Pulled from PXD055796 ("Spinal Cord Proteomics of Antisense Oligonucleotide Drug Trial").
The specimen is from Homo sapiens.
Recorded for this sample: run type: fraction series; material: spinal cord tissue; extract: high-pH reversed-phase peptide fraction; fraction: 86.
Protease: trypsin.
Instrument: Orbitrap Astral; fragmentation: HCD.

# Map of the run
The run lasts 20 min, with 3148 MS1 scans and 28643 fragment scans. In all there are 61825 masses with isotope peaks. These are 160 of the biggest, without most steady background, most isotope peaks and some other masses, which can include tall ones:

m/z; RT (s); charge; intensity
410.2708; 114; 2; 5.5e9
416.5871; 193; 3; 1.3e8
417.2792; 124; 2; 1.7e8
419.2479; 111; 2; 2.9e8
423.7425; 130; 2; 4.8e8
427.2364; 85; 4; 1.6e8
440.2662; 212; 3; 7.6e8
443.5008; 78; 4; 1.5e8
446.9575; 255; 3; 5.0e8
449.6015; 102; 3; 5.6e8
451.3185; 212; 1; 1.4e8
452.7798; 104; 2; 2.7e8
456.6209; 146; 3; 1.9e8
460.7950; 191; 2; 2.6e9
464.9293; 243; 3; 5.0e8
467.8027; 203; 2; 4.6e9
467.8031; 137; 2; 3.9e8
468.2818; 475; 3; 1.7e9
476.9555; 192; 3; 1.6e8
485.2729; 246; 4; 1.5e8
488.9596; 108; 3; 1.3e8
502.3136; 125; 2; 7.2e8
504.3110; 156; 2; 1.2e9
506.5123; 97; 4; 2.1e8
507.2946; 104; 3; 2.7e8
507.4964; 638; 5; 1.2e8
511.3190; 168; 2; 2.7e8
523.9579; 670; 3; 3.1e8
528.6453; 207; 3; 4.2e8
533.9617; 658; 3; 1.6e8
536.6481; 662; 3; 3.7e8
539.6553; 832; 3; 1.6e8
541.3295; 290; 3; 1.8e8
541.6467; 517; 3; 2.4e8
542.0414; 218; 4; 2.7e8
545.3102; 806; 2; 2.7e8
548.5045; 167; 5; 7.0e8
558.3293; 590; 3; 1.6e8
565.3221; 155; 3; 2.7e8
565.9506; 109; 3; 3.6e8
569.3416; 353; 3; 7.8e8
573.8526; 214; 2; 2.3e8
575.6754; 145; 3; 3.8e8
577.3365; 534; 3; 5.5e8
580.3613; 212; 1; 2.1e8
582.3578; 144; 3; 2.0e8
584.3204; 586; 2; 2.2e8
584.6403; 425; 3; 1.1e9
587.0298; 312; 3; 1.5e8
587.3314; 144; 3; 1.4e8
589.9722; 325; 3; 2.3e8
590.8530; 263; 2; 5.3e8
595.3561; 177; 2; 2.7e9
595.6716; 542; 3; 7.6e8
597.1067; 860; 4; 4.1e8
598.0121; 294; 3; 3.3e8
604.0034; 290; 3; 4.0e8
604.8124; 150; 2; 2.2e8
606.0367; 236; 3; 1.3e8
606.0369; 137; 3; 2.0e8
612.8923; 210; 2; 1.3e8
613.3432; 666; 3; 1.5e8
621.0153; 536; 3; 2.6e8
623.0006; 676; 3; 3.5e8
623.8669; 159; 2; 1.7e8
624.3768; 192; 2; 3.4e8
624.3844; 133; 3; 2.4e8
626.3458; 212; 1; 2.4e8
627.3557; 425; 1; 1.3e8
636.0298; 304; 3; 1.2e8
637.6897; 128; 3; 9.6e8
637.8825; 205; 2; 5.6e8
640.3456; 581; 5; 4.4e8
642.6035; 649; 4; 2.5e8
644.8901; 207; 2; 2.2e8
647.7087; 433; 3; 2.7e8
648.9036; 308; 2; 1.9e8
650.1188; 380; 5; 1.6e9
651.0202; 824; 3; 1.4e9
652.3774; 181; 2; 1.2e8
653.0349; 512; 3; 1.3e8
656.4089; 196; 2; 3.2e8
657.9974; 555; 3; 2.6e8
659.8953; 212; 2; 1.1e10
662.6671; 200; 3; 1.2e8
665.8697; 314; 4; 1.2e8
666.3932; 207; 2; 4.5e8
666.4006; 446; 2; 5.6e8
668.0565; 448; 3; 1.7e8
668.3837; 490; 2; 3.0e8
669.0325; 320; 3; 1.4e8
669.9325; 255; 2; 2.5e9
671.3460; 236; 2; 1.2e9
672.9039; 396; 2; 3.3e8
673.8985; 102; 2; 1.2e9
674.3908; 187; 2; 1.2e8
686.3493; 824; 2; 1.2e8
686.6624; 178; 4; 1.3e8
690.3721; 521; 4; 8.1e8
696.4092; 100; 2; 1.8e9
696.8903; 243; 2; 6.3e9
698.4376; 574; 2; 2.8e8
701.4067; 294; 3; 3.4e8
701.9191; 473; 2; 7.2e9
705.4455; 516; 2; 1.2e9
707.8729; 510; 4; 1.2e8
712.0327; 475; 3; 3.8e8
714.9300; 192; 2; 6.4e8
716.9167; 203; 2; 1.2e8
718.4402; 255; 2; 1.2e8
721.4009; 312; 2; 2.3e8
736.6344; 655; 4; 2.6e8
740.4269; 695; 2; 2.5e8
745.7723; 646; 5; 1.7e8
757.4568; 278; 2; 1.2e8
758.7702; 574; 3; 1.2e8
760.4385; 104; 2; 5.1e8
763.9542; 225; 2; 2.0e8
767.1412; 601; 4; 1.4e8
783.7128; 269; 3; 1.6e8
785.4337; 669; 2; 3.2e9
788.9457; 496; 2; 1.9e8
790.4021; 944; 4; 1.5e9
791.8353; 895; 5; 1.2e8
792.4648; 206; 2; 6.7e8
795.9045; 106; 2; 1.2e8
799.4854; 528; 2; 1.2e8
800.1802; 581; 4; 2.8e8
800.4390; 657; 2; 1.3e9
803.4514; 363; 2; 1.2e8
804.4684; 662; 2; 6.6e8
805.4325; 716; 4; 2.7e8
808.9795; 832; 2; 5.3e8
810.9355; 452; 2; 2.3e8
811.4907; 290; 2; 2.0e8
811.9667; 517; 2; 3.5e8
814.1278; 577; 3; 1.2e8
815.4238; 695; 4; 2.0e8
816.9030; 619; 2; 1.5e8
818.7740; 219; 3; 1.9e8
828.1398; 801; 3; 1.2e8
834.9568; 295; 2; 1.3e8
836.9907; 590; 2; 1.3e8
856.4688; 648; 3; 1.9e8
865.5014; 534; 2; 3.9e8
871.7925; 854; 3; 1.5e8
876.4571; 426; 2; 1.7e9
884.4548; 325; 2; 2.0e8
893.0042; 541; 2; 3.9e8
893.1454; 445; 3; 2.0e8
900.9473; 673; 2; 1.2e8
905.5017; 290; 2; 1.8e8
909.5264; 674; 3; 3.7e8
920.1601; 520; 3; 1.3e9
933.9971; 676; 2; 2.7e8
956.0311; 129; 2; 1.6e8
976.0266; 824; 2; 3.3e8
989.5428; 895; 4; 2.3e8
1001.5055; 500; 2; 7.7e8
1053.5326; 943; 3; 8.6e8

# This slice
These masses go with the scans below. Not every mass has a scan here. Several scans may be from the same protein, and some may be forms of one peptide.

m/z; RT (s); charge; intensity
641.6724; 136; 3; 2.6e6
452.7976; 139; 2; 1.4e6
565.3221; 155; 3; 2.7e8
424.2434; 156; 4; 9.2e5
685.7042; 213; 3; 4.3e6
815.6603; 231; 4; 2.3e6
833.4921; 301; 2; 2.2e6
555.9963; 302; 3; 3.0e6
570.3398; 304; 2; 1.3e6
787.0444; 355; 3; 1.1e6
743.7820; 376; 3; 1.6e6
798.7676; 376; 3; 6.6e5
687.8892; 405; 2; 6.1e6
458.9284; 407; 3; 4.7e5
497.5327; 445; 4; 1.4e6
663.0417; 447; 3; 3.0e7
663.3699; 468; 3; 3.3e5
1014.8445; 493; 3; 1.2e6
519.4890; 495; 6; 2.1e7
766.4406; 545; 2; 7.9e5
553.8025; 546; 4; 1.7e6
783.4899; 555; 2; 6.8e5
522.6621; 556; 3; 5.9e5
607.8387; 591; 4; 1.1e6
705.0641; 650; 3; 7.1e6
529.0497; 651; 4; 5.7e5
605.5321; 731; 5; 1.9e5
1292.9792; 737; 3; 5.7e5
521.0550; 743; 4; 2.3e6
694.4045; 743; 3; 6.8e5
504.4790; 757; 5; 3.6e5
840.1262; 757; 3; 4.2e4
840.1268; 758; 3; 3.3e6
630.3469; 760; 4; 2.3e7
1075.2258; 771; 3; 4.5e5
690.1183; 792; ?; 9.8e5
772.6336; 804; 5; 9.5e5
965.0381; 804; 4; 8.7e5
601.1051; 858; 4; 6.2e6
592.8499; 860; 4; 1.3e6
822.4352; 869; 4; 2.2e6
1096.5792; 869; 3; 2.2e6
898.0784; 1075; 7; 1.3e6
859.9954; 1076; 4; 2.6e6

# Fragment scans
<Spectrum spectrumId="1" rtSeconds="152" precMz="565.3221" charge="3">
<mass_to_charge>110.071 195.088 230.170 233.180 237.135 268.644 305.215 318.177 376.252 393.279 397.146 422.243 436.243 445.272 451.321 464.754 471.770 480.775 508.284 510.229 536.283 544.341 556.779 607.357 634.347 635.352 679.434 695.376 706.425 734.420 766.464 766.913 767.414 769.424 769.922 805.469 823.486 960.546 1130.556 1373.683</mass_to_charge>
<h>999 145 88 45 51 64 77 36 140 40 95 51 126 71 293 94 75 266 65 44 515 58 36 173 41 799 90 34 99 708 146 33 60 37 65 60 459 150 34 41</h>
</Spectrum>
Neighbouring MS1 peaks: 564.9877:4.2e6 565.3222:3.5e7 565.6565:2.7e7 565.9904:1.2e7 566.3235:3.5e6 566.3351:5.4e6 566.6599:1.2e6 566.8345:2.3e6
Matched peaks:
451.321	y1
679.434	y3
766.464	y4
823.486	y5
960.546	y6
480.775	y6^2
376.252	b1
536.283	b2
635.352	b3
734.420	b4
436.243	b5^2
464.754	b6^2
1130.556	b8
805.469	y5-H2O
471.770	y6-H2O^2
556.779	b8-H2O^2
508.284	a2
607.357	a3
706.425	a4
195.088	internal HG
237.135	internal VH
397.146	internal HGSD
110.071	Imm-H
305.215	intact tag
Shortlist:
- (tmtpro)-AC(cam)VVHGSDLK(tmtpro): 0.99

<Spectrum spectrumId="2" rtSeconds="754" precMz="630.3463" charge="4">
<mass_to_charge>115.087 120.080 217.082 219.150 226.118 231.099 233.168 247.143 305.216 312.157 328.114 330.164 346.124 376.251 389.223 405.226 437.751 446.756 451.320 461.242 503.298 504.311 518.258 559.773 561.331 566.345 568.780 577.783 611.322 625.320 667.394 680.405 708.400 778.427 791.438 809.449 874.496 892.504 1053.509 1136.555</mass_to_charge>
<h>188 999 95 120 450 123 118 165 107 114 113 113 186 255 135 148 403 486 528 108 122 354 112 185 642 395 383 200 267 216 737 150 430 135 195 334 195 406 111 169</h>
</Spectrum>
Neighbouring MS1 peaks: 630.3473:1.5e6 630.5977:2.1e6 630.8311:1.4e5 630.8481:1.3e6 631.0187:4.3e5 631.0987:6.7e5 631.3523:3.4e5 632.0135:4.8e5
Matched peaks:
451.320	y1
566.345	y2
667.394	y3
892.504	y5
446.756	y5^2
503.298	y6^2
376.251	b1
504.311	b2
561.331	b3
708.400	b4
809.449	b5
1053.509	b7
778.427	y4-NH3
389.223	y4-H2O^2
874.496	y5-H2O
437.751	y5-H2O^2
791.438	b5-H2O
1136.555	b8-H2O
680.405	a4
217.082	internal DT
219.150	internal VF-CO
226.118	internal PQ
231.099	internal TE
247.143	internal VF
312.157	internal DTI-H2O
328.114	internal TED-H2O
330.164	internal DTI
346.124	internal TED
120.080	Imm-F
305.216	intact tag
Shortlist:
- (tmtpro)-AQGFTEDTIVFLPQTDK(tmtpro): 0.99

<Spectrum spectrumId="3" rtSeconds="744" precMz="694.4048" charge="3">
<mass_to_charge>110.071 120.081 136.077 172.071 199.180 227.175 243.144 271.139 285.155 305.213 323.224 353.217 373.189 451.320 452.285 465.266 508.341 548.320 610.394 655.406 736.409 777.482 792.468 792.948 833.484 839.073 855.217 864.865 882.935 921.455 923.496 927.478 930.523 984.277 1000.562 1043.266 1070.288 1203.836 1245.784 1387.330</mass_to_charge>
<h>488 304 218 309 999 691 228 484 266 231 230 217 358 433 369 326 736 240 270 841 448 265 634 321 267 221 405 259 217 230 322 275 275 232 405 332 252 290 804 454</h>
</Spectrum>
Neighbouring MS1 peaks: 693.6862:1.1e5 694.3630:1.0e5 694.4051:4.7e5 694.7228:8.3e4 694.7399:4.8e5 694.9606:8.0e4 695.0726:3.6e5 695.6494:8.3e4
Matched peaks:
451.320	y1
508.341	y2
655.406	y3
792.468	y4
465.266	y5^2
1000.562	y6
736.409	y10^2
792.948	y11^2
227.175	b2
610.394	b6
199.180	a2
172.071	internal GN
271.139	internal GNV
285.155	internal LGN
373.189	internal LVC(cam)
110.071	Imm-H
120.081	Imm-F
305.213	intact tag
Shortlist:
- LLGNVLVC(cam)VLAHHFGK(tmtpro): 0.99

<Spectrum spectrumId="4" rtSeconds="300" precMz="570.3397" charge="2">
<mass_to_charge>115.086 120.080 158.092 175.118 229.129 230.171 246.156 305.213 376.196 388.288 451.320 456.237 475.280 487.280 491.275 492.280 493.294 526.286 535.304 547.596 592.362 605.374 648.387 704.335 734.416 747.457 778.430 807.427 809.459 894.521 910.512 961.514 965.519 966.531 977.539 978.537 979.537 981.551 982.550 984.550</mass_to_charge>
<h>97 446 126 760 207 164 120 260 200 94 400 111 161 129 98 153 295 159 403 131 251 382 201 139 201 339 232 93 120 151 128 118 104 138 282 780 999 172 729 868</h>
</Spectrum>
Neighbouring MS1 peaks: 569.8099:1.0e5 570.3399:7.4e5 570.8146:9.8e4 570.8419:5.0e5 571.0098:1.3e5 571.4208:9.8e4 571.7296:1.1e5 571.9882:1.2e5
Matched peaks:
175.118	y1
246.156	y2
605.374	y5
734.416	y6
535.304	b2
648.387	b3
747.457	b4
894.521	b5
158.092	y1-NH3
229.129	y2-NH3
376.196	y3-NH3
120.080	Imm-F
305.213	intact tag
Shortlist:
- (tmtpro)-TEIVFAR: 0.99

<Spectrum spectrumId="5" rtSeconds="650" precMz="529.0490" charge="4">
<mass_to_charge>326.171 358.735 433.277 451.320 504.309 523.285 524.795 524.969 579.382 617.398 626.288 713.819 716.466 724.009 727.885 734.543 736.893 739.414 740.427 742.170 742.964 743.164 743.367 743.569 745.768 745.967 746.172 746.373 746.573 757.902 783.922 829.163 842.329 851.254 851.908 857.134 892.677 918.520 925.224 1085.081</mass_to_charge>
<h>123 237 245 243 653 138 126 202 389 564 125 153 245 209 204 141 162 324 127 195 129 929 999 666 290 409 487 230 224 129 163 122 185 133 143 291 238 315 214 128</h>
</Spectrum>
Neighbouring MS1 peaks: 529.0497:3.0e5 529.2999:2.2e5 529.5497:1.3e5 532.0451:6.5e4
Matched peaks:
451.320	y1
579.382	y3
739.414	y4
433.277	b1
504.309	b2
617.398	b3
716.466	b4
918.520	b6
524.795	parent-NH3^4
Shortlist:
- (tmtpro)-QALVSDLETIC(cam)GAK(tmtpro): 0.99

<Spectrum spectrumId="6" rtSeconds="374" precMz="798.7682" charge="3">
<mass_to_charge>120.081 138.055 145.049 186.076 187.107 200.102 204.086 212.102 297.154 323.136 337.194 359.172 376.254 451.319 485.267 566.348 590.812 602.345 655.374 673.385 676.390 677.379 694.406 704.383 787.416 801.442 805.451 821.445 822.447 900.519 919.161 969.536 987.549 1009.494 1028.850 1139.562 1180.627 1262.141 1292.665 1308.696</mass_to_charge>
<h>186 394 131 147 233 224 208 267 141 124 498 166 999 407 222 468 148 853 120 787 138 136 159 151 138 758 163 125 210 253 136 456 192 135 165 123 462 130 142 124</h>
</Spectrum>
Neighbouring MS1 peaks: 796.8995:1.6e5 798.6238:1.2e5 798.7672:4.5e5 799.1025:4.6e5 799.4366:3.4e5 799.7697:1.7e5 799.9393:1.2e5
Matched peaks:
451.319	y1
566.348	y2
694.406	y3
969.536	y5
485.267	y5^2
1180.627	y7
590.812	y7^2
1308.696	y8
704.383	y9^2
376.254	b1
602.345	b3
673.385	b4
801.442	b5
900.519	b6
987.549	b7
676.390	y3-H2O
677.379	y3-NH3
805.451	y4-NH3
655.374	b4-H2O
187.107	internal VS
200.102	internal AQ
212.102	internal PN
359.172	internal PNF
120.081	Imm-F
Shortlist:
- (tmtpro)-APEAQVSVQPNFQQDK(tmtpro): 0.99

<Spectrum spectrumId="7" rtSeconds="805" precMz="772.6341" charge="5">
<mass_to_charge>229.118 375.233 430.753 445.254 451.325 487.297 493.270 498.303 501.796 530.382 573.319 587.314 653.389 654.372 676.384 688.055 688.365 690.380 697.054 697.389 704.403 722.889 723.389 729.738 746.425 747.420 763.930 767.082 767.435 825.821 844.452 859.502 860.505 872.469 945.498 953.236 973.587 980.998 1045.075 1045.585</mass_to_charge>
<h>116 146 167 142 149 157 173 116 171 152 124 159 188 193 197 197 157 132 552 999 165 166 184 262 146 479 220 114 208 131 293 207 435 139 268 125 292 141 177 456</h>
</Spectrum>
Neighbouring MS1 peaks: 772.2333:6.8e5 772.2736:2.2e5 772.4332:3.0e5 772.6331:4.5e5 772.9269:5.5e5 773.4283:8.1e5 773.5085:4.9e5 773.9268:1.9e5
Matched peaks:
375.233	y3
587.314	y5
688.365	y6
844.452	y8
945.498	y9
573.319	y11^2
722.889	y14^2
498.303	b3^2
654.372	b11^3
1045.075	b12^2
697.054	b12^3
697.389	b12^3 isotope
723.389	y14^2 isotope
1045.585	b12^2 isotope
Shortlist:
- (tmtpro)-K(tmtpro)EEPPRPEFLEQPLLGELTVTGVTPDSLR via the M+3 peak: 0.90

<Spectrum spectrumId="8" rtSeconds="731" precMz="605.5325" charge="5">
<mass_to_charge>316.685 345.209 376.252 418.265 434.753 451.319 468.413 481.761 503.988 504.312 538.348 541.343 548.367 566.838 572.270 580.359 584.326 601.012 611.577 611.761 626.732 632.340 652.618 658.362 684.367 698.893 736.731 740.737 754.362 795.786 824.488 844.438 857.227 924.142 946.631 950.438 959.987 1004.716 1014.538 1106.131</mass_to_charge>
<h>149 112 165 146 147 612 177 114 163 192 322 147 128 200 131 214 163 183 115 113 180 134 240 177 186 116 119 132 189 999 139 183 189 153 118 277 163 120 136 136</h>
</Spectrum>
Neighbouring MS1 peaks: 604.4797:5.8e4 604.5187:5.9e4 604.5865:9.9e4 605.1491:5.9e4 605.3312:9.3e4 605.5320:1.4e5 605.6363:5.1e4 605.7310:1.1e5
Matched peaks:
451.319	y1
538.348	y2
376.252	b1
504.312	b2
Shortlist:
- (tmtpro)-AQAGEGVRPSPMQLELRMVQ(deam)SK(tmtpro) via the M+2 peak: 0.20
- (tmtpro)-AQAGEGVRPSPMQ(deam)LELRMVQSK(tmtpro) via the M+2 peak: 0.10
- (tmtpro)-C(cam)DK(tmtpro)C(cam)GK(tmtpro)AFMSSSTLSK(tmtpro): 0.10
- (tmtpro)-AQAGEGVRPSPMQLELRMVQSK(tmtpro) via the M+3 peak: 0.05
- anything else: 0.55

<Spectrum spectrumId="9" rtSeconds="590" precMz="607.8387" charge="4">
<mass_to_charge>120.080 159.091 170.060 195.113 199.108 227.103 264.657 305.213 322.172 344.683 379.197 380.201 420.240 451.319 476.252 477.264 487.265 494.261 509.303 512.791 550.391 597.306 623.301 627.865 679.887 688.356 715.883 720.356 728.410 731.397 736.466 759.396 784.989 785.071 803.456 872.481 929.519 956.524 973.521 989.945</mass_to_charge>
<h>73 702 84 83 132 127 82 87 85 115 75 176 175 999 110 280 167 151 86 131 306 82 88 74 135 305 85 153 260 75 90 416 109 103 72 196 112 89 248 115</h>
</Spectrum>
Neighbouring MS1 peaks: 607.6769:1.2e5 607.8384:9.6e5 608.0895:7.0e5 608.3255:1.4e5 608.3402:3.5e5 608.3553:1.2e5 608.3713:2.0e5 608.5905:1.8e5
Matched peaks:
451.319	y1
550.391	y2
736.466	y3
679.887	y9^2
728.410	y10^2
420.240	b1
477.264	b2
688.356	b4
759.396	b5
872.481	b6
973.521	b7
731.397	a5
195.113	internal PP
199.108	internal TP
227.103	internal PE
494.261	internal PPPTT
623.301	internal PPTTPE
159.091	Imm-W
305.213	intact tag
Shortlist:
- (tmtpro)-DGPNALTPPPTTPEWVK(tmtpro): 0.99

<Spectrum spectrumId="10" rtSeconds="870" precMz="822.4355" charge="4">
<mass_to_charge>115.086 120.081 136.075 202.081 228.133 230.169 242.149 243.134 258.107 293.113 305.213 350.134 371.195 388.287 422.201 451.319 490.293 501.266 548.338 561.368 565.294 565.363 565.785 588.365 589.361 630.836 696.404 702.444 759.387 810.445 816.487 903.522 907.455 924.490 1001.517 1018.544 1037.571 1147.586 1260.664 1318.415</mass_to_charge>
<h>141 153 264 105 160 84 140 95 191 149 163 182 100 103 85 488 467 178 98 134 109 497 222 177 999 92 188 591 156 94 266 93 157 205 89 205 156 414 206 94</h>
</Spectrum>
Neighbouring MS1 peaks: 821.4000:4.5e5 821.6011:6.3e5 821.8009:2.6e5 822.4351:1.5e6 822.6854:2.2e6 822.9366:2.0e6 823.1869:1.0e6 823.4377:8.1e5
Matched peaks:
451.319	y1
565.363	y2
696.404	y3
810.445	y4
924.490	y5
1037.571	y6
490.293	b2
589.361	b3
702.444	b4
816.487	b5
903.522	b6
1018.544	b7
1147.586	b8
1260.664	b9
548.338	y2-NH3
907.455	y5-NH3
1001.517	b7-NH3
561.368	a3
202.081	internal NS
228.133	internal QV
242.149	internal LQ
243.134	internal EL
258.107	internal QE
293.113	internal YE
350.134	internal YEG
136.075	Imm-Y
305.213	intact tag
Shortlist:
- (tmtpro)-GQVLNSDELQELYEGLRLNNMNK(tmtpro) via the M+1 peak: 0.60
- (tmtpro)-GQVLNSDELQ(deam)ELYEGLRLNNMNK(tmtpro): 0.25
- (tmtpro)-GQVLNSDELQELYEGLRLN(deam)NMNK(tmtpro): 0.10
The 1 Da shift has two readings: isotope or deamidation.

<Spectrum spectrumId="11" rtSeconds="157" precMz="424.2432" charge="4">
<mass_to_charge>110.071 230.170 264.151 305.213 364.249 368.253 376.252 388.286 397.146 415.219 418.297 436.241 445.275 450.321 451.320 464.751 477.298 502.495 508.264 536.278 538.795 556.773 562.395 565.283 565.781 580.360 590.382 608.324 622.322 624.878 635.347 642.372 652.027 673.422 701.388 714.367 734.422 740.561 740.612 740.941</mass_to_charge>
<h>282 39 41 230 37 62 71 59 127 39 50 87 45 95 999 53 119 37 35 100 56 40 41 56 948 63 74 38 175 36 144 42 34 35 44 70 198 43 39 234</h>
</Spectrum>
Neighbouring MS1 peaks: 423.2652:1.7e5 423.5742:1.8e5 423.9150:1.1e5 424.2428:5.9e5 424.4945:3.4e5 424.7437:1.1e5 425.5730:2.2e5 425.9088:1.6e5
The same neutral mass as scan 1, in a different charge state and at about the same time. The peaks in common include scan 1's b1, b2, b3, b4, b5^2, b6^2 and y1.
Matched peaks:
451.320	y1
376.252	b1
536.278	b2
635.347	b3
734.422	b4
436.241	b5^2
464.751	b6^2
508.264	b7^2
565.781	b8^2
622.322	b9^2
556.773	b8-H2O^2
397.146	internal HGSD
110.071	Imm-H
305.213	intact tag
Shortlist:
- (tmtpro)-AC(cam)VVHGSDLK(tmtpro): 0.99

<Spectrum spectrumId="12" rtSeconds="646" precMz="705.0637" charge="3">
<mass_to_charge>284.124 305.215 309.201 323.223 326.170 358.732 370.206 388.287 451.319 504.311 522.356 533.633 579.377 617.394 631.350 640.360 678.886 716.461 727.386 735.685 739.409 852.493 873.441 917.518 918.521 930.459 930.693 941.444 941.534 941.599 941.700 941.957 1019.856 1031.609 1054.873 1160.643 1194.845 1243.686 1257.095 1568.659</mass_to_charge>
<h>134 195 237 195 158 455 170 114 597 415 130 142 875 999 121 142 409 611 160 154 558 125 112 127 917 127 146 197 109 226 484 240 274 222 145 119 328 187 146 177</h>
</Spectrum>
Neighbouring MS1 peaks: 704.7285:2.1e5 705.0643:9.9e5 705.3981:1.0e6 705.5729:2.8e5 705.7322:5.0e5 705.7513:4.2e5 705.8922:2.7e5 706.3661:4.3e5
Same neutral mass as scan 5, at another charge and at about the same time. The peaks in common include that scan's b2, b3, b4, b6, y1, y3 and y4.
Matched peaks:
451.319	y1
522.356	y2
579.377	y3
739.409	y4
370.206	y4^2
852.493	y5
504.311	b2
617.394	b3
716.461	b4
918.521	b6
1031.609	b7
1160.643	b8
1243.686	b9-H2O
305.215	intact tag
Shortlist:
- (tmtpro)-QALVSDLETIC(cam)GAK(tmtpro): 0.99

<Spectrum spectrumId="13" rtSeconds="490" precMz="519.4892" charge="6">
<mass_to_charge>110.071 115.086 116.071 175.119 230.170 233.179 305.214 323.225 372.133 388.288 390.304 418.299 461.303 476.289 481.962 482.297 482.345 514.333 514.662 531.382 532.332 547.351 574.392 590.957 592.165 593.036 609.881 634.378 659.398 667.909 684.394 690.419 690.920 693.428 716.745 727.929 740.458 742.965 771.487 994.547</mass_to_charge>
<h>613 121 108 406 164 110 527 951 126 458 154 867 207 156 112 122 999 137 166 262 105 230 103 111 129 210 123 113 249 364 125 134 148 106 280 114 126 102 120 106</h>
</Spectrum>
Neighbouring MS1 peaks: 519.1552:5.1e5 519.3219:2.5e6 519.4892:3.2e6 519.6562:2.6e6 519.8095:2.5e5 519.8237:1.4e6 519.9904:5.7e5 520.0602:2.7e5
Matched peaks: no ion series assigned
Shortlist: not identified

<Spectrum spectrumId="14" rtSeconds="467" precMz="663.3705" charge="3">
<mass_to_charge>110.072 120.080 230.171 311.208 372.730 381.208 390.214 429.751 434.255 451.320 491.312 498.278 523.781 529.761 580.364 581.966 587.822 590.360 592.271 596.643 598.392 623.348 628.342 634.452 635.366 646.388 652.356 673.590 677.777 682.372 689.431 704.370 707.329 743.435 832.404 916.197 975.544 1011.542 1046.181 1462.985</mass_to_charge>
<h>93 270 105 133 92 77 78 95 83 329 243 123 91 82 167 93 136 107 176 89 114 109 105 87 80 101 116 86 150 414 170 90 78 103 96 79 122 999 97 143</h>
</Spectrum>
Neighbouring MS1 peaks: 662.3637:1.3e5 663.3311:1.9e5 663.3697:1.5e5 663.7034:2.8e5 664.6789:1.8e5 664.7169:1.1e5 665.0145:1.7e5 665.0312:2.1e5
Matched peaks:
451.320	y1
580.364	y2
743.435	y3
434.255	b1
682.372	b3
975.544	b6
120.080	Imm-F
Shortlist:
- (tmtpro)-EFTPPVQAAYQ(deam)K(tmtpro): 0.99

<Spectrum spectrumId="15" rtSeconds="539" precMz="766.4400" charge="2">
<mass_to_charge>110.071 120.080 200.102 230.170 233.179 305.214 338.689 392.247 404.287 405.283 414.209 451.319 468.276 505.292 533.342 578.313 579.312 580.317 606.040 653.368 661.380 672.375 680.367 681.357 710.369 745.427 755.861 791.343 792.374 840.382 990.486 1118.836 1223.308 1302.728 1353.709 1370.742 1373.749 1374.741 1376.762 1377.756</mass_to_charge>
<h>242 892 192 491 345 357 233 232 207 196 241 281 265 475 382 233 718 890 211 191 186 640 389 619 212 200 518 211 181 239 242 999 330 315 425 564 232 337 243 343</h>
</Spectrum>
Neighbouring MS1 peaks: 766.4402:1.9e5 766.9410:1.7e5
Matched peaks:
672.375	y7
505.292	b2
414.209	y4-NH3
305.214	intact tag
Shortlist:
- (tmtpro)-AEILELAGNAAR: 0.50
- anything else: 0.50

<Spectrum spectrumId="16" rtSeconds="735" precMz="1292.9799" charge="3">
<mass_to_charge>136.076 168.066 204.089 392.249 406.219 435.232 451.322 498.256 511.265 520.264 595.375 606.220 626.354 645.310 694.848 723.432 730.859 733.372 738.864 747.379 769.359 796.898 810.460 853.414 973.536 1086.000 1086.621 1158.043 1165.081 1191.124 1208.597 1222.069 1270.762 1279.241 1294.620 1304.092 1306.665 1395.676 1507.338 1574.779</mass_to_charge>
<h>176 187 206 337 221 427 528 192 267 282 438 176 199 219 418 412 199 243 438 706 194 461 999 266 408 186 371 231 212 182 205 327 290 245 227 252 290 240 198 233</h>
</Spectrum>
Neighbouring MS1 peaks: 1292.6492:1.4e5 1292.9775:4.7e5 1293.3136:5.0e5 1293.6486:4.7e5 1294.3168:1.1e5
Matched peaks:
451.322	y1
595.375	y3
723.432	y4
810.460	y5
973.536	y6
1086.621	y7
392.249	b1
626.354	b3
435.232	b5^2
747.379	b11^2
796.898	b12^2
1158.043	b18^2
1222.069	b19^2
1395.676	b22^2
520.264	b7-H2O^2
645.310	b9-H2O^2
694.848	b10-H2O^2
1574.779	b12-H2O
1294.620	b20-H2O^2
136.076	Imm-Y
Shortlist:
- (tmtpro)-SPHWGSTYSVSVVETDYDQYALLYSQGSK(tmtpro) via the M+1 peak: 0.90

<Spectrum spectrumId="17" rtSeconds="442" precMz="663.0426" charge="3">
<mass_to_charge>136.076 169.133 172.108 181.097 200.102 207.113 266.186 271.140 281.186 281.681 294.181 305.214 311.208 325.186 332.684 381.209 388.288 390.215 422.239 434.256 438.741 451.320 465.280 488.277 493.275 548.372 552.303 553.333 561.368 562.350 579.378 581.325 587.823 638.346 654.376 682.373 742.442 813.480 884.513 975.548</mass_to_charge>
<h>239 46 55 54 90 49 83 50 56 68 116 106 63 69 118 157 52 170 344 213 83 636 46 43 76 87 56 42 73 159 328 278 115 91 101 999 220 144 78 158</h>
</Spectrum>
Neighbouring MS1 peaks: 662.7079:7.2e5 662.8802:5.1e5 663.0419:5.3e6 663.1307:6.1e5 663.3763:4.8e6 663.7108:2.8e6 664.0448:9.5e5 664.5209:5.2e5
Compared with scan 14, the neutral mass is about 0.98 Da lighter. Shared peaks include that scan's b1, b3, b6 and y1. Moved by the same mass: scan 14's y2 to 579.378, y3 to 742.442.
Matched peaks:
451.320	y1
579.378	y2
742.442	y3
813.480	y4
884.513	y5
434.256	b1
581.325	b2
682.373	b3
975.548	b6
561.368	y2-H2O
562.350	y2-NH3
281.681	y2-NH3^2
553.333	a2
654.376	a3
172.108	internal QA-CO
200.102	internal QA
271.140	internal QAA
294.181	internal PPV
325.186	internal PVQ
422.239	internal PPVQ
493.275	internal PPVQA
136.076	Imm-Y
305.214	intact tag
Shortlist:
- (tmtpro)-EFTPPVQAAYQK(tmtpro): 0.99

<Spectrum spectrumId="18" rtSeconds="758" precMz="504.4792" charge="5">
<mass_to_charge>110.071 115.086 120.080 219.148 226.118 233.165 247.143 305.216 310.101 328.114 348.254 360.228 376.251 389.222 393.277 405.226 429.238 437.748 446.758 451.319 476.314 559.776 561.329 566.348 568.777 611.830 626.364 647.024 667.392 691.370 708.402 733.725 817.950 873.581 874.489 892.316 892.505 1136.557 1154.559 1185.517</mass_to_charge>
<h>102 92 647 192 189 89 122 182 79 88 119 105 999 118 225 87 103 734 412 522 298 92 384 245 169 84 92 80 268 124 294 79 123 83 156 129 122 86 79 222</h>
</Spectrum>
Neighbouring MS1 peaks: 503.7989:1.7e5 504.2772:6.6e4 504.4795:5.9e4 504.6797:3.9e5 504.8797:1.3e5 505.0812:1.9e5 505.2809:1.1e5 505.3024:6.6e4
The same neutral mass as scan 2, at another charge and at about the same time. The peaks in common include scan 2's b1, b3, b4, y1, y2, y3, y5 and y5^2.
Matched peaks:
451.319	y1
566.348	y2
667.392	y3
892.505	y5
446.758	y5^2
626.364	y8^2
376.251	b1
561.329	b3
708.402	b4
1154.559	b8
389.222	y4-H2O^2
874.489	y5-H2O
437.748	y5-H2O^2
691.370	b4-NH3
1136.557	b8-H2O
348.254	a1
476.314	a2
219.148	internal VF-CO
226.118	internal PQ
247.143	internal VF
360.228	internal IVF
120.080	Imm-F
305.216	intact tag
Shortlist:
- (tmtpro)-AQGFTEDTIVFLPQTDK(tmtpro): 0.99

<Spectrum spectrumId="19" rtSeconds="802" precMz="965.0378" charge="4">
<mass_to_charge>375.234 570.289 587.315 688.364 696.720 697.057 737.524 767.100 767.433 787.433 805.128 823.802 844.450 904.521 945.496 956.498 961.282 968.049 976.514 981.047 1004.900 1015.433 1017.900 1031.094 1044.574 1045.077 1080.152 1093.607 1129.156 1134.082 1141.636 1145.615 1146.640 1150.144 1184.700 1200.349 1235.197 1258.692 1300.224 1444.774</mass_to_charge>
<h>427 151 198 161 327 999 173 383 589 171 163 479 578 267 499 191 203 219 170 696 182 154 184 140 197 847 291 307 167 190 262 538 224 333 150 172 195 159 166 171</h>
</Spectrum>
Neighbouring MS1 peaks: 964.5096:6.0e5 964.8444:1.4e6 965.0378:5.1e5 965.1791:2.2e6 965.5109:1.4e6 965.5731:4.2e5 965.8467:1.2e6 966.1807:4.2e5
Matched peaks:
375.234	y3
587.315	y5
688.364	y6
787.433	y7
844.450	y8
945.496	y9
1044.574	y10
1145.615	y11
1258.692	y12
1444.774	y14
737.524	b1
981.047	b11^2
1045.077	b12^2
697.057	b12^3
1093.607	b13^2
1150.144	b14^2
767.100	b14^3
1235.197	b16^2
823.802	b16^3
904.521	b18^3
1004.900	b21^3
570.289	y5-NH3
1141.636	b14-NH3^2
767.433	b14^3 isotope
Shortlist:
- (tmtpro)-K(tmtpro)EEPPRPEFLEQPLLGELTVTGVTPDSLR via the M+1 peak: 0.99

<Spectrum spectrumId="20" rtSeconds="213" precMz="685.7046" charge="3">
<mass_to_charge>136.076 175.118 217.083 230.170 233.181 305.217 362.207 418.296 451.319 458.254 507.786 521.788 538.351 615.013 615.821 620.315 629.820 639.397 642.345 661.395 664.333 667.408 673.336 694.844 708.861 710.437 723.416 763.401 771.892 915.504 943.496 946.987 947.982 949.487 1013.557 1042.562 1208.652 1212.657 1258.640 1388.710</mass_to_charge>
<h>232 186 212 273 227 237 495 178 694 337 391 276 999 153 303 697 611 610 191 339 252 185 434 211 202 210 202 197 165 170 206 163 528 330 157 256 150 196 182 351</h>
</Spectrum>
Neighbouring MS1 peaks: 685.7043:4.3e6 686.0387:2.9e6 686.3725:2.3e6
Matched peaks:
451.319	y1
538.351	y2
639.397	y3
710.437	y4
1013.557	y7
723.416	b3
362.207	b3^2
943.496	b5
1042.562	b6
521.788	b6^2
1258.640	b8
629.820	b8^2
673.336	b9^2
708.861	b10^2
763.401	b4-NH3
664.333	b9-H2O^2
915.504	a5
217.083	internal SE
136.076	Imm-Y
Shortlist:
- (tmtpro)-RFDGYVSESATSK(tmtpro): 0.99

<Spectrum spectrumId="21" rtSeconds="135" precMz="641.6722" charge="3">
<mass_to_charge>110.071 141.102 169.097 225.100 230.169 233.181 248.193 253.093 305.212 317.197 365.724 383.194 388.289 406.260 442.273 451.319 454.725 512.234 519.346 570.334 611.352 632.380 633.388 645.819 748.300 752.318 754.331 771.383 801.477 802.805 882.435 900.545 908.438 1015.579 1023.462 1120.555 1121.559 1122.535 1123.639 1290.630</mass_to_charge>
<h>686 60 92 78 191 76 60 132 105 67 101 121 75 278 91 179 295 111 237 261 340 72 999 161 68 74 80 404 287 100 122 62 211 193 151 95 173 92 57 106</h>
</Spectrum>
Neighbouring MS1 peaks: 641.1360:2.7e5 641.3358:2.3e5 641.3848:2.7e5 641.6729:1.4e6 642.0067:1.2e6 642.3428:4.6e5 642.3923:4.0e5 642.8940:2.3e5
Matched peaks:
451.319	y1
611.352	y2
771.383	y3
908.438	y4
454.725	y4^2
1023.462	y5
512.234	y5^2
1122.535	y6
1290.630	y8
645.819	y8^2
406.260	b1
519.346	b2
633.388	b3
801.477	b5
900.545	b6
1015.579	b7
141.102	internal PA-CO
169.097	internal PA
225.100	internal DH-CO
253.093	internal DH
383.194	internal PAVD
110.071	Imm-H
305.212	intact tag
Shortlist:
- (tmtpro)-TINPAVDHC(cam)C(cam)K(tmtpro): 0.99

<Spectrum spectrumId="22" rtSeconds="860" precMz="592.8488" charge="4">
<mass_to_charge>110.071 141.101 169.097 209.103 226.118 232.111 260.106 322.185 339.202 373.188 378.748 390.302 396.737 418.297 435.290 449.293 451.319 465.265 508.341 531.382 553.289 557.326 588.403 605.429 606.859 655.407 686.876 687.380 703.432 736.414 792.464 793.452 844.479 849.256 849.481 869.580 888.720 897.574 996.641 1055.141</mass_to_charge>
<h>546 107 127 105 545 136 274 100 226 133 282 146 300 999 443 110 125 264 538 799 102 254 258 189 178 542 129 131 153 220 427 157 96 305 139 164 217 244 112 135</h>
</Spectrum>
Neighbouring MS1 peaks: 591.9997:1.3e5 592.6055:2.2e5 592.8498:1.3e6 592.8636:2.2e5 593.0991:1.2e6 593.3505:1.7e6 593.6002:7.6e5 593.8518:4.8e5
Compared with scan 3, the neutral mass is about 287.17 Da heavier. Shared peaks include scan 3's y1, y2, y3, y4, y5^2 and y10^2. Shifted by that mass: scan 3's b6 to 897.574.
Matched peaks:
451.319	y1
508.341	y2
655.407	y3
792.464	y4
396.737	y4^2
465.265	y5^2
557.326	y7^2
606.859	y8^2
686.876	y9^2
736.414	y10^2
418.297	b1
531.382	b2
588.403	b3
897.574	b6
996.641	b7
390.302	a1
869.580	a6
209.103	internal AH
232.111	internal VC(cam)-CO
260.106	internal VC(cam)
322.185	internal LAH
373.188	internal LVC(cam)
110.071	Imm-H
687.380	y9^2 isotope
Shortlist:
- (tmtpro)-LLGN(-nh3)VLVC(cam)VLAHHFGK(tmtpro): 0.70
- anything else: 0.30

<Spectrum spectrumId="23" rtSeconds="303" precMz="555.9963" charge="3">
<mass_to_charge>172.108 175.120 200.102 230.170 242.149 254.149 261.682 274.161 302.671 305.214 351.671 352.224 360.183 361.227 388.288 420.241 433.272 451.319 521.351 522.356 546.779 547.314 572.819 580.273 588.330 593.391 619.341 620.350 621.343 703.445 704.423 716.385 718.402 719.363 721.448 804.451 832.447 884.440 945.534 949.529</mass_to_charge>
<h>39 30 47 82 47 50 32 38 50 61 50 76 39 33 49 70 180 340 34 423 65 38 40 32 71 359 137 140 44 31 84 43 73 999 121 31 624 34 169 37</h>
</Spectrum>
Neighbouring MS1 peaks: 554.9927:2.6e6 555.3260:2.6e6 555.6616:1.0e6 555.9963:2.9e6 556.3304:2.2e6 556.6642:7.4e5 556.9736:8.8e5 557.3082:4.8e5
Matched peaks:
451.319	y1
522.356	y2
261.682	y2^2
593.391	y3
721.448	y4
361.227	y4^2
433.272	b1
547.314	b2
719.363	b4
832.447	b5
945.534	b6
703.445	y4-H2O
704.423	y4-NH3
804.451	a5
172.108	internal QA-CO
200.102	internal QA
242.149	internal LQ
305.214	intact tag
Shortlist:
- (tmtpro)-QNGDLLQAAK(tmtpro): 0.99

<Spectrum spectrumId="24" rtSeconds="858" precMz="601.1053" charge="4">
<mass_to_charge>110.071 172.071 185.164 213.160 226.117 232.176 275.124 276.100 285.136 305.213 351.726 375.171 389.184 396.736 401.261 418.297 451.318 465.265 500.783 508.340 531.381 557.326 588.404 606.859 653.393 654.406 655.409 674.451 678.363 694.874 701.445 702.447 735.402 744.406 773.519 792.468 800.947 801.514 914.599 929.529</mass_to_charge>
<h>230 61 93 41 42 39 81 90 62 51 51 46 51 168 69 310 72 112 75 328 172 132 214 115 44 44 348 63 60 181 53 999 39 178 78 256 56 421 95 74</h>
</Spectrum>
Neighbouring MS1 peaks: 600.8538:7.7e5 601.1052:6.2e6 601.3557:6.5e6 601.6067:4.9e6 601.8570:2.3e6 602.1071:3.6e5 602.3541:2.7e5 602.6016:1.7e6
Matched peaks: no ion series assigned
Shortlist: no confident match

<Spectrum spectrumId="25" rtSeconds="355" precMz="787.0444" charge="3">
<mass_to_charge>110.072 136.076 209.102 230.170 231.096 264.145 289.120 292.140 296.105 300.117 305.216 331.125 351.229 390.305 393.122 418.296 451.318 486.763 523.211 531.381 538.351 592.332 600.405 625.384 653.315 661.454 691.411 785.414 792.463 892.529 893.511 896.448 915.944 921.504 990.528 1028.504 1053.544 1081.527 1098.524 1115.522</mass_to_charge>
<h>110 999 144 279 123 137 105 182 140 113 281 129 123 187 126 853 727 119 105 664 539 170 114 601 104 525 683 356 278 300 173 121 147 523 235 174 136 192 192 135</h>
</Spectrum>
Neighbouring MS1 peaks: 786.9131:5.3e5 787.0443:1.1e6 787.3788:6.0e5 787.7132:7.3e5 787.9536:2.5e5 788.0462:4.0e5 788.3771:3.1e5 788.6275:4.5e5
Matched peaks:
451.318	y1
538.351	y2
625.384	y3
785.414	y4
1028.504	y6
1115.522	y7
418.296	b1
531.381	b2
691.411	b3
792.463	b4
921.504	b5
1081.527	b6
896.448	y5-H2O
390.305	a1
893.511	a5
231.096	internal TE
331.125	internal SNE
136.076	Imm-Y
305.216	intact tag
Shortlist:
- (tmtpro)-LLC(cam)TEC(cam)YSNEC(cam)SSK(tmtpro): 0.99

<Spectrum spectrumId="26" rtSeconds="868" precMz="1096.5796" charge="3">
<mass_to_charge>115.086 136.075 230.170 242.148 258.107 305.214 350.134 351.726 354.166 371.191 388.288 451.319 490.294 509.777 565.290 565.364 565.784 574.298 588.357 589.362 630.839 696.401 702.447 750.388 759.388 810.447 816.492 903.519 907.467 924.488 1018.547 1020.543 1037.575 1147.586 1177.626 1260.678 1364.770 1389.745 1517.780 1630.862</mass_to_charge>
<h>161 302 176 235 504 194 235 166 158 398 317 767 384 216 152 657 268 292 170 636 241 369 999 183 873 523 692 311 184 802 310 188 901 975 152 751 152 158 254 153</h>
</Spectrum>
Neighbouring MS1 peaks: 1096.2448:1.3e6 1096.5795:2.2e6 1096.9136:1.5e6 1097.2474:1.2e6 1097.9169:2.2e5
Matched peaks:
451.319	y1
565.364	y2
696.401	y3
810.447	y4
924.488	y5
1037.575	y6
490.294	b2
589.362	b3
702.447	b4
816.492	b5
903.519	b6
1018.547	b7
1147.586	b8
1260.678	b9
1517.780	b11
1630.862	b12
907.467	y5-NH3
1020.543	y6-NH3
242.148	internal LQ
258.107	internal QE
350.134	internal YEG
371.191	internal ELQ
136.075	Imm-Y
305.214	intact tag
Shortlist:
- (tmtpro)-GQVLNSDELQELYEGLRLNNMNK(tmtpro) via the M+2 peak: 0.60
- (tmtpro)-GQVLNSDELQELYEGLRLN(deam)NMNK(tmtpro) via the M+1 peak: 0.35
The 1 Da shift has two readings: isotope or deamidation.

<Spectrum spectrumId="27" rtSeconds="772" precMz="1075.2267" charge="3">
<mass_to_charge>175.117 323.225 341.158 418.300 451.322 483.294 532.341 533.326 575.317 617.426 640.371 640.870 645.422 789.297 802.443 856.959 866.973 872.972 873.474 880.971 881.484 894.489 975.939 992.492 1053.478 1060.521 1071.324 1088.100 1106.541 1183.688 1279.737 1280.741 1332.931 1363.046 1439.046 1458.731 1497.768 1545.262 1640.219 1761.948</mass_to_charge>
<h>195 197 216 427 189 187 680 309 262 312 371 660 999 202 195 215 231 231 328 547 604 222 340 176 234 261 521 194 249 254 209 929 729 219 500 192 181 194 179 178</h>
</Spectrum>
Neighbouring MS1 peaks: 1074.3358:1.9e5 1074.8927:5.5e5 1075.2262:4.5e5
Matched peaks:
175.117	y1
802.443	y7
873.474	y8
1279.737	y12
640.371	y12^2
880.971	y17^2
418.300	b1
532.341	b2
645.422	b3
1060.521	y20-H2O^2
617.426	a3
640.870	y12^2 isotope
1280.741	y12 isotope
Shortlist:
- (tmtpro)-INLPPSTGC(cam)GC(cam)PPGTEPPVLASEVQALR via the M+2 peak: 0.90

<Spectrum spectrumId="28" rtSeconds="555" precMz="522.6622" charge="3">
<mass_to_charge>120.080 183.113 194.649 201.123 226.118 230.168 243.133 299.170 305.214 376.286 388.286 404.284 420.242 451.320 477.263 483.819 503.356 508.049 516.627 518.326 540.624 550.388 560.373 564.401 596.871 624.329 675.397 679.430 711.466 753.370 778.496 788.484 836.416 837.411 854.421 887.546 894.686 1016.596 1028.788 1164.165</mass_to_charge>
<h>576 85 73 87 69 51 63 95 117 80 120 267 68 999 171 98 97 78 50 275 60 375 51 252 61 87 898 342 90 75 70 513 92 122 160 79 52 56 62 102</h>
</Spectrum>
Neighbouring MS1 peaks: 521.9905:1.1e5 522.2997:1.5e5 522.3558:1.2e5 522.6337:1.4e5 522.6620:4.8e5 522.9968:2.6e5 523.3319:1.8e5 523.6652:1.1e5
Matched peaks:
451.320	y1
550.388	y2
679.430	y3
778.496	y4
404.284	b1
503.356	b2
560.373	b3
675.397	b4
788.484	b5
887.546	b6
1016.596	b7
376.286	a1
305.214	intact tag
Shortlist:
- (tmtpro)-VVGDLVEVK(tmtpro): 0.80
- (tmtpro)-VVGDIVEVK(tmtpro): 0.15
These differ only by I and L, which have the same mass.

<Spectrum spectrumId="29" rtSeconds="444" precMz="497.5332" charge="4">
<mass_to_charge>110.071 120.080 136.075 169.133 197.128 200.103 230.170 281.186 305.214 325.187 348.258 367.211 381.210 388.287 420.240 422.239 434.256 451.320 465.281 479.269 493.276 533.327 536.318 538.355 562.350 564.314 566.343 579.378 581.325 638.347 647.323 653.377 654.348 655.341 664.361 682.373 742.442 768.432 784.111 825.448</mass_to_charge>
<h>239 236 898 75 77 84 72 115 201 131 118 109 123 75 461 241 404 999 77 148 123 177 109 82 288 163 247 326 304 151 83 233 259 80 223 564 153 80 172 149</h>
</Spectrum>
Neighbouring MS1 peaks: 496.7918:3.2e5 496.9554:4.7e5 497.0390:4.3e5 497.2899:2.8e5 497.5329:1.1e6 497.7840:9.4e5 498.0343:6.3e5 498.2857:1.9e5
Same neutral mass as scan 17, at another charge and at about the same time. Recurring here: scan 17's b1, b2, b3, y1, y2 and y3.
Matched peaks:
451.320	y1
579.378	y2
742.442	y3
653.377	y9^2
434.256	b1
581.325	b2
682.373	b3
562.350	y2-NH3
768.432	y11-H2O^2
664.361	b3-H2O
493.276	parent-NH3^4
169.133	internal PV-CO
197.128	internal PV
200.103	internal QA
325.187	internal PVQ
422.239	internal PPVQ
564.314	internal PPVQAA
120.080	Imm-F
136.075	Imm-Y
305.214	intact tag
Shortlist:
- (tmtpro)-EFTPPVQAAYQK(tmtpro): 0.99

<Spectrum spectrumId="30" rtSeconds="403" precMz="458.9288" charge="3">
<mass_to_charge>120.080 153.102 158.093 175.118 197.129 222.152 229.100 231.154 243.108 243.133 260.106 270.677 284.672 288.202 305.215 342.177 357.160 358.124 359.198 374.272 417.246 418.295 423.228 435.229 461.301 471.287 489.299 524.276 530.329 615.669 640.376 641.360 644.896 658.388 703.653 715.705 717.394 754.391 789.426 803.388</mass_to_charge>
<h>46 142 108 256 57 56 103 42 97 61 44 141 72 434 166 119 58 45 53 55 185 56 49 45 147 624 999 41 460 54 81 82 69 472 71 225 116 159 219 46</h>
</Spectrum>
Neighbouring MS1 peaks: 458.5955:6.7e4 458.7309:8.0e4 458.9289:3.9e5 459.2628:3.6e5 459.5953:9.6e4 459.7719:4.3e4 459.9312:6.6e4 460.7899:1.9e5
Matched peaks:
175.118	y1
288.202	y2
417.246	y3
530.329	y4
658.388	y5
789.426	y6
489.299	b2
717.394	b4
158.093	y1-NH3
640.376	y5-H2O
641.360	y5-NH3
435.229	y7-NH3^2
471.287	b2-H2O
374.272	a1
461.301	a2
229.100	internal PM
243.133	internal LE
260.106	internal MQ
357.160	internal PMQ
305.215	intact tag
Shortlist:
- (tmtpro)-PSPMQLELR: 0.99

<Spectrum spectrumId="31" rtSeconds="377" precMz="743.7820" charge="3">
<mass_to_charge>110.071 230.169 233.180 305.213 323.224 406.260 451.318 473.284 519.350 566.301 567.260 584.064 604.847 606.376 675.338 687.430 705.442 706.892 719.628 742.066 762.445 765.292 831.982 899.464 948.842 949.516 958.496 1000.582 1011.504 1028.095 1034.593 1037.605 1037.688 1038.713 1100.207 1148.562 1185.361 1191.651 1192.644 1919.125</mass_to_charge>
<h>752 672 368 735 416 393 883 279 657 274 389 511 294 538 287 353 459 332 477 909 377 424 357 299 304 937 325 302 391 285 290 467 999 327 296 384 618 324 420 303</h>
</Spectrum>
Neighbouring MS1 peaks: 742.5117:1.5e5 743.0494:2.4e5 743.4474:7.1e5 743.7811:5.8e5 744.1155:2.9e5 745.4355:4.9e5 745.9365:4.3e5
Matched peaks:
451.318	y1
1037.688	y4
519.350	y4^2
762.445	y8^2
406.260	b1
606.376	b3
705.442	b4
949.516	b6
1191.651	b8
687.430	b4-H2O
305.213	intact tag
1192.644	b8 isotope
Shortlist:
- (tmtpro)-TVTVEDLEPGK(tmtpro)K(tmtpro) via the M+1 peak: 0.99

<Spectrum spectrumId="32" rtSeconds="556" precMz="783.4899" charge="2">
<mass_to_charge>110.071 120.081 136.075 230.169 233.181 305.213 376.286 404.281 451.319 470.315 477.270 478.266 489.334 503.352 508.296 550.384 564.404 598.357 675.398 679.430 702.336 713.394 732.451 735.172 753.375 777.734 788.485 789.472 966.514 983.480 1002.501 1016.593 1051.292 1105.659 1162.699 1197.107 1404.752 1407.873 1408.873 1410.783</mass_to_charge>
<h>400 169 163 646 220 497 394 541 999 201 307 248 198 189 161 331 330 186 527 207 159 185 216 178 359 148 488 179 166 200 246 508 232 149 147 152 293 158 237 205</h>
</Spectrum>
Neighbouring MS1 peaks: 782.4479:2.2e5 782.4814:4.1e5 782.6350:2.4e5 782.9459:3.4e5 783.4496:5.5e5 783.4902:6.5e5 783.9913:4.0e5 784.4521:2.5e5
Matched peaks:
451.319	y1
550.384	y2
679.430	y3
1162.699	y8
404.281	b1
503.352	b2
675.398	b4
788.485	b5
1016.593	b7
376.286	a1
305.213	intact tag
Shortlist:
- (tmtpro)-VVGDLVEVK(tmtpro): 0.80
- (tmtpro)-VVGDIVEVK(tmtpro): 0.15
These differ only by I and L, which have the same mass.

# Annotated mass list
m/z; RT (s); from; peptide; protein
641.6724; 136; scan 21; (tmtpro)-TINPAVDHC(cam)C(cam)K(tmtpro); AFM
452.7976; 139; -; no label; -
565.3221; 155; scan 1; (tmtpro)-AC(cam)VVHGSDLK(tmtpro); ATP1A2 (or a close relative)
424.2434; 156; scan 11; (tmtpro)-AC(cam)VVHGSDLK(tmtpro); ATP1A2 (or a close relative)
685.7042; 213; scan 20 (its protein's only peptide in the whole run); (tmtpro)-RFDGYVSESATSK(tmtpro); SLC27A1 (rests on one peptide)
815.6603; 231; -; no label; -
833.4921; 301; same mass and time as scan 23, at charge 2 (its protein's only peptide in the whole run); (tmtpro)-QNGDLLQAAK(tmtpro); IFIT3 (rests on one peptide)
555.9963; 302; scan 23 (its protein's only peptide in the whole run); (tmtpro)-QNGDLLQAAK(tmtpro); IFIT3 (rests on one peptide)
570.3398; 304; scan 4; (tmtpro)-TEIVFAR; ATP1A2 (or a close relative)
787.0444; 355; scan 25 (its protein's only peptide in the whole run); (tmtpro)-LLC(cam)TEC(cam)YSNEC(cam)SSK(tmtpro); FHL5 (rests on one peptide)
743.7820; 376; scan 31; (tmtpro)-TVTVEDLEPGK(tmtpro)K(tmtpro) via the M+1 peak; TNXB
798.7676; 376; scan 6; (tmtpro)-APEAQVSVQPNFQQDK(tmtpro); PTGDS
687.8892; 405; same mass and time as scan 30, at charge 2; (tmtpro)-PSPMQLELR; PDXK
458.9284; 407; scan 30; (tmtpro)-PSPMQLELR; PDXK
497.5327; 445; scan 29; (tmtpro)-EFTPPVQAAYQK(tmtpro); HBB (or a close relative)
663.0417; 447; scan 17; (tmtpro)-EFTPPVQAAYQK(tmtpro); HBB (or a close relative)
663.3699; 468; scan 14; (tmtpro)-EFTPPVQAAYQ(deam)K(tmtpro); HBB (or a close relative)
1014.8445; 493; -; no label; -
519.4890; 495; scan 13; no label; -
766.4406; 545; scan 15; (tmtpro)-AEILELAGNAAR (uncertain); H2AC4 (or a close relative), if the peptide is right
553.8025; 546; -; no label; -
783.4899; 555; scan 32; (tmtpro)-VVGDLVEVK(tmtpro) (I or L uncertain); ATP1A2 (or a close relative)
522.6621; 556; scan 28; (tmtpro)-VVGDLVEVK(tmtpro) (I or L uncertain); ATP1A2 (or a close relative)
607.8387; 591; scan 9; (tmtpro)-DGPNALTPPPTTPEWVK(tmtpro); ATP1A2 (or a close relative)
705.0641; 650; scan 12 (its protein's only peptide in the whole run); (tmtpro)-QALVSDLETIC(cam)GAK(tmtpro); TRIM3 (rests on one peptide)
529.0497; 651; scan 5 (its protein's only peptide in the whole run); (tmtpro)-QALVSDLETIC(cam)GAK(tmtpro); TRIM3 (rests on one peptide)
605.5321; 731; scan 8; (tmtpro)-AQAGEGVRPSPMQLELRMVQ(deam)SK(tmtpro) via the M+2 peak (only a guess); PDXK, if the peptide is right
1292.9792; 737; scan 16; (tmtpro)-SPHWGSTYSVSVVETDYDQYALLYSQGSK(tmtpro) via the M+1 peak; PTGDS
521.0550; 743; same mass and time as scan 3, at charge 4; LLGNVLVC(cam)VLAHHFGK(tmtpro); HBB (or a close relative)
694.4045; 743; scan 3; LLGNVLVC(cam)VLAHHFGK(tmtpro); HBB (or a close relative)
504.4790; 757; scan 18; (tmtpro)-AQGFTEDTIVFLPQTDK(tmtpro); PTGDS
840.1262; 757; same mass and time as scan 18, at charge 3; (tmtpro)-AQGFTEDTIVFLPQTDK(tmtpro); PTGDS
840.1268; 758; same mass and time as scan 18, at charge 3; (tmtpro)-AQGFTEDTIVFLPQTDK(tmtpro); PTGDS
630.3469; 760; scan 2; (tmtpro)-AQGFTEDTIVFLPQTDK(tmtpro); PTGDS
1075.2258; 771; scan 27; (tmtpro)-INLPPSTGC(cam)GC(cam)PPGTEPPVLASEVQALR via the M+2 peak; TNXB
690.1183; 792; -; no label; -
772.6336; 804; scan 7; (tmtpro)-K(tmtpro)EEPPRPEFLEQPLLGELTVTGVTPDSLR via the M+3 peak; TNXB
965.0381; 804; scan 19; (tmtpro)-K(tmtpro)EEPPRPEFLEQPLLGELTVTGVTPDSLR via the M+1 peak; TNXB
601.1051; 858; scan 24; no label; -
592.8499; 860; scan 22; (tmtpro)-LLGN(-nh3)VLVC(cam)VLAHHFGK(tmtpro) (uncertain); HBB (or a close relative), if the peptide is right
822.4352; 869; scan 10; (tmtpro)-GQVLNSDELQELYEGLRLNNMNK(tmtpro) via the M+1 peak (uncertain); PDXK
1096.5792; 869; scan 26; (tmtpro)-GQVLNSDELQELYEGLRLNNMNK(tmtpro) via the M+2 peak (uncertain); PDXK
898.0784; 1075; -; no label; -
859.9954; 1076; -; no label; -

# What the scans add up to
- Scans 1, 4, 9, 11, 28 and 32: 4 peptides of Sodium/potassium-transporting ATPase subunit alpha-2 (ATP1A2, P50993). These scans cover residues 73-89, 184-192, 659-668 and 683-689 of its 1020 residues. Each could also come from a close relative.
- Scans 2, 6, 16 and 18: 3 peptides of Prostaglandin-H2 D-isomerase (PTGDS, P41222). These scans cover residues 23-38, 109-137 and 169-185 of its 190 residues.
- Scans 3, 14, 17 and 29: 2 peptides of Hemoglobin subunit beta (HBB, P68871). These scans cover residues 106-133 of its 147 residues. Scan 22 may belong here too.
- Scans 7, 19, 27 and 31: 3 peptides of Tenascin-X (TNXB, P22105). These scans cover residues 77-104, 1250-1278 and 3501-3512 of its 4244 residues.
- Scans 10, 26 and 30: 2 peptides of Pyridoxal kinase (PDXK, O00764). These scans cover residues 54-76 and 284-292 of its 312 residues. Scan 8 may belong here too.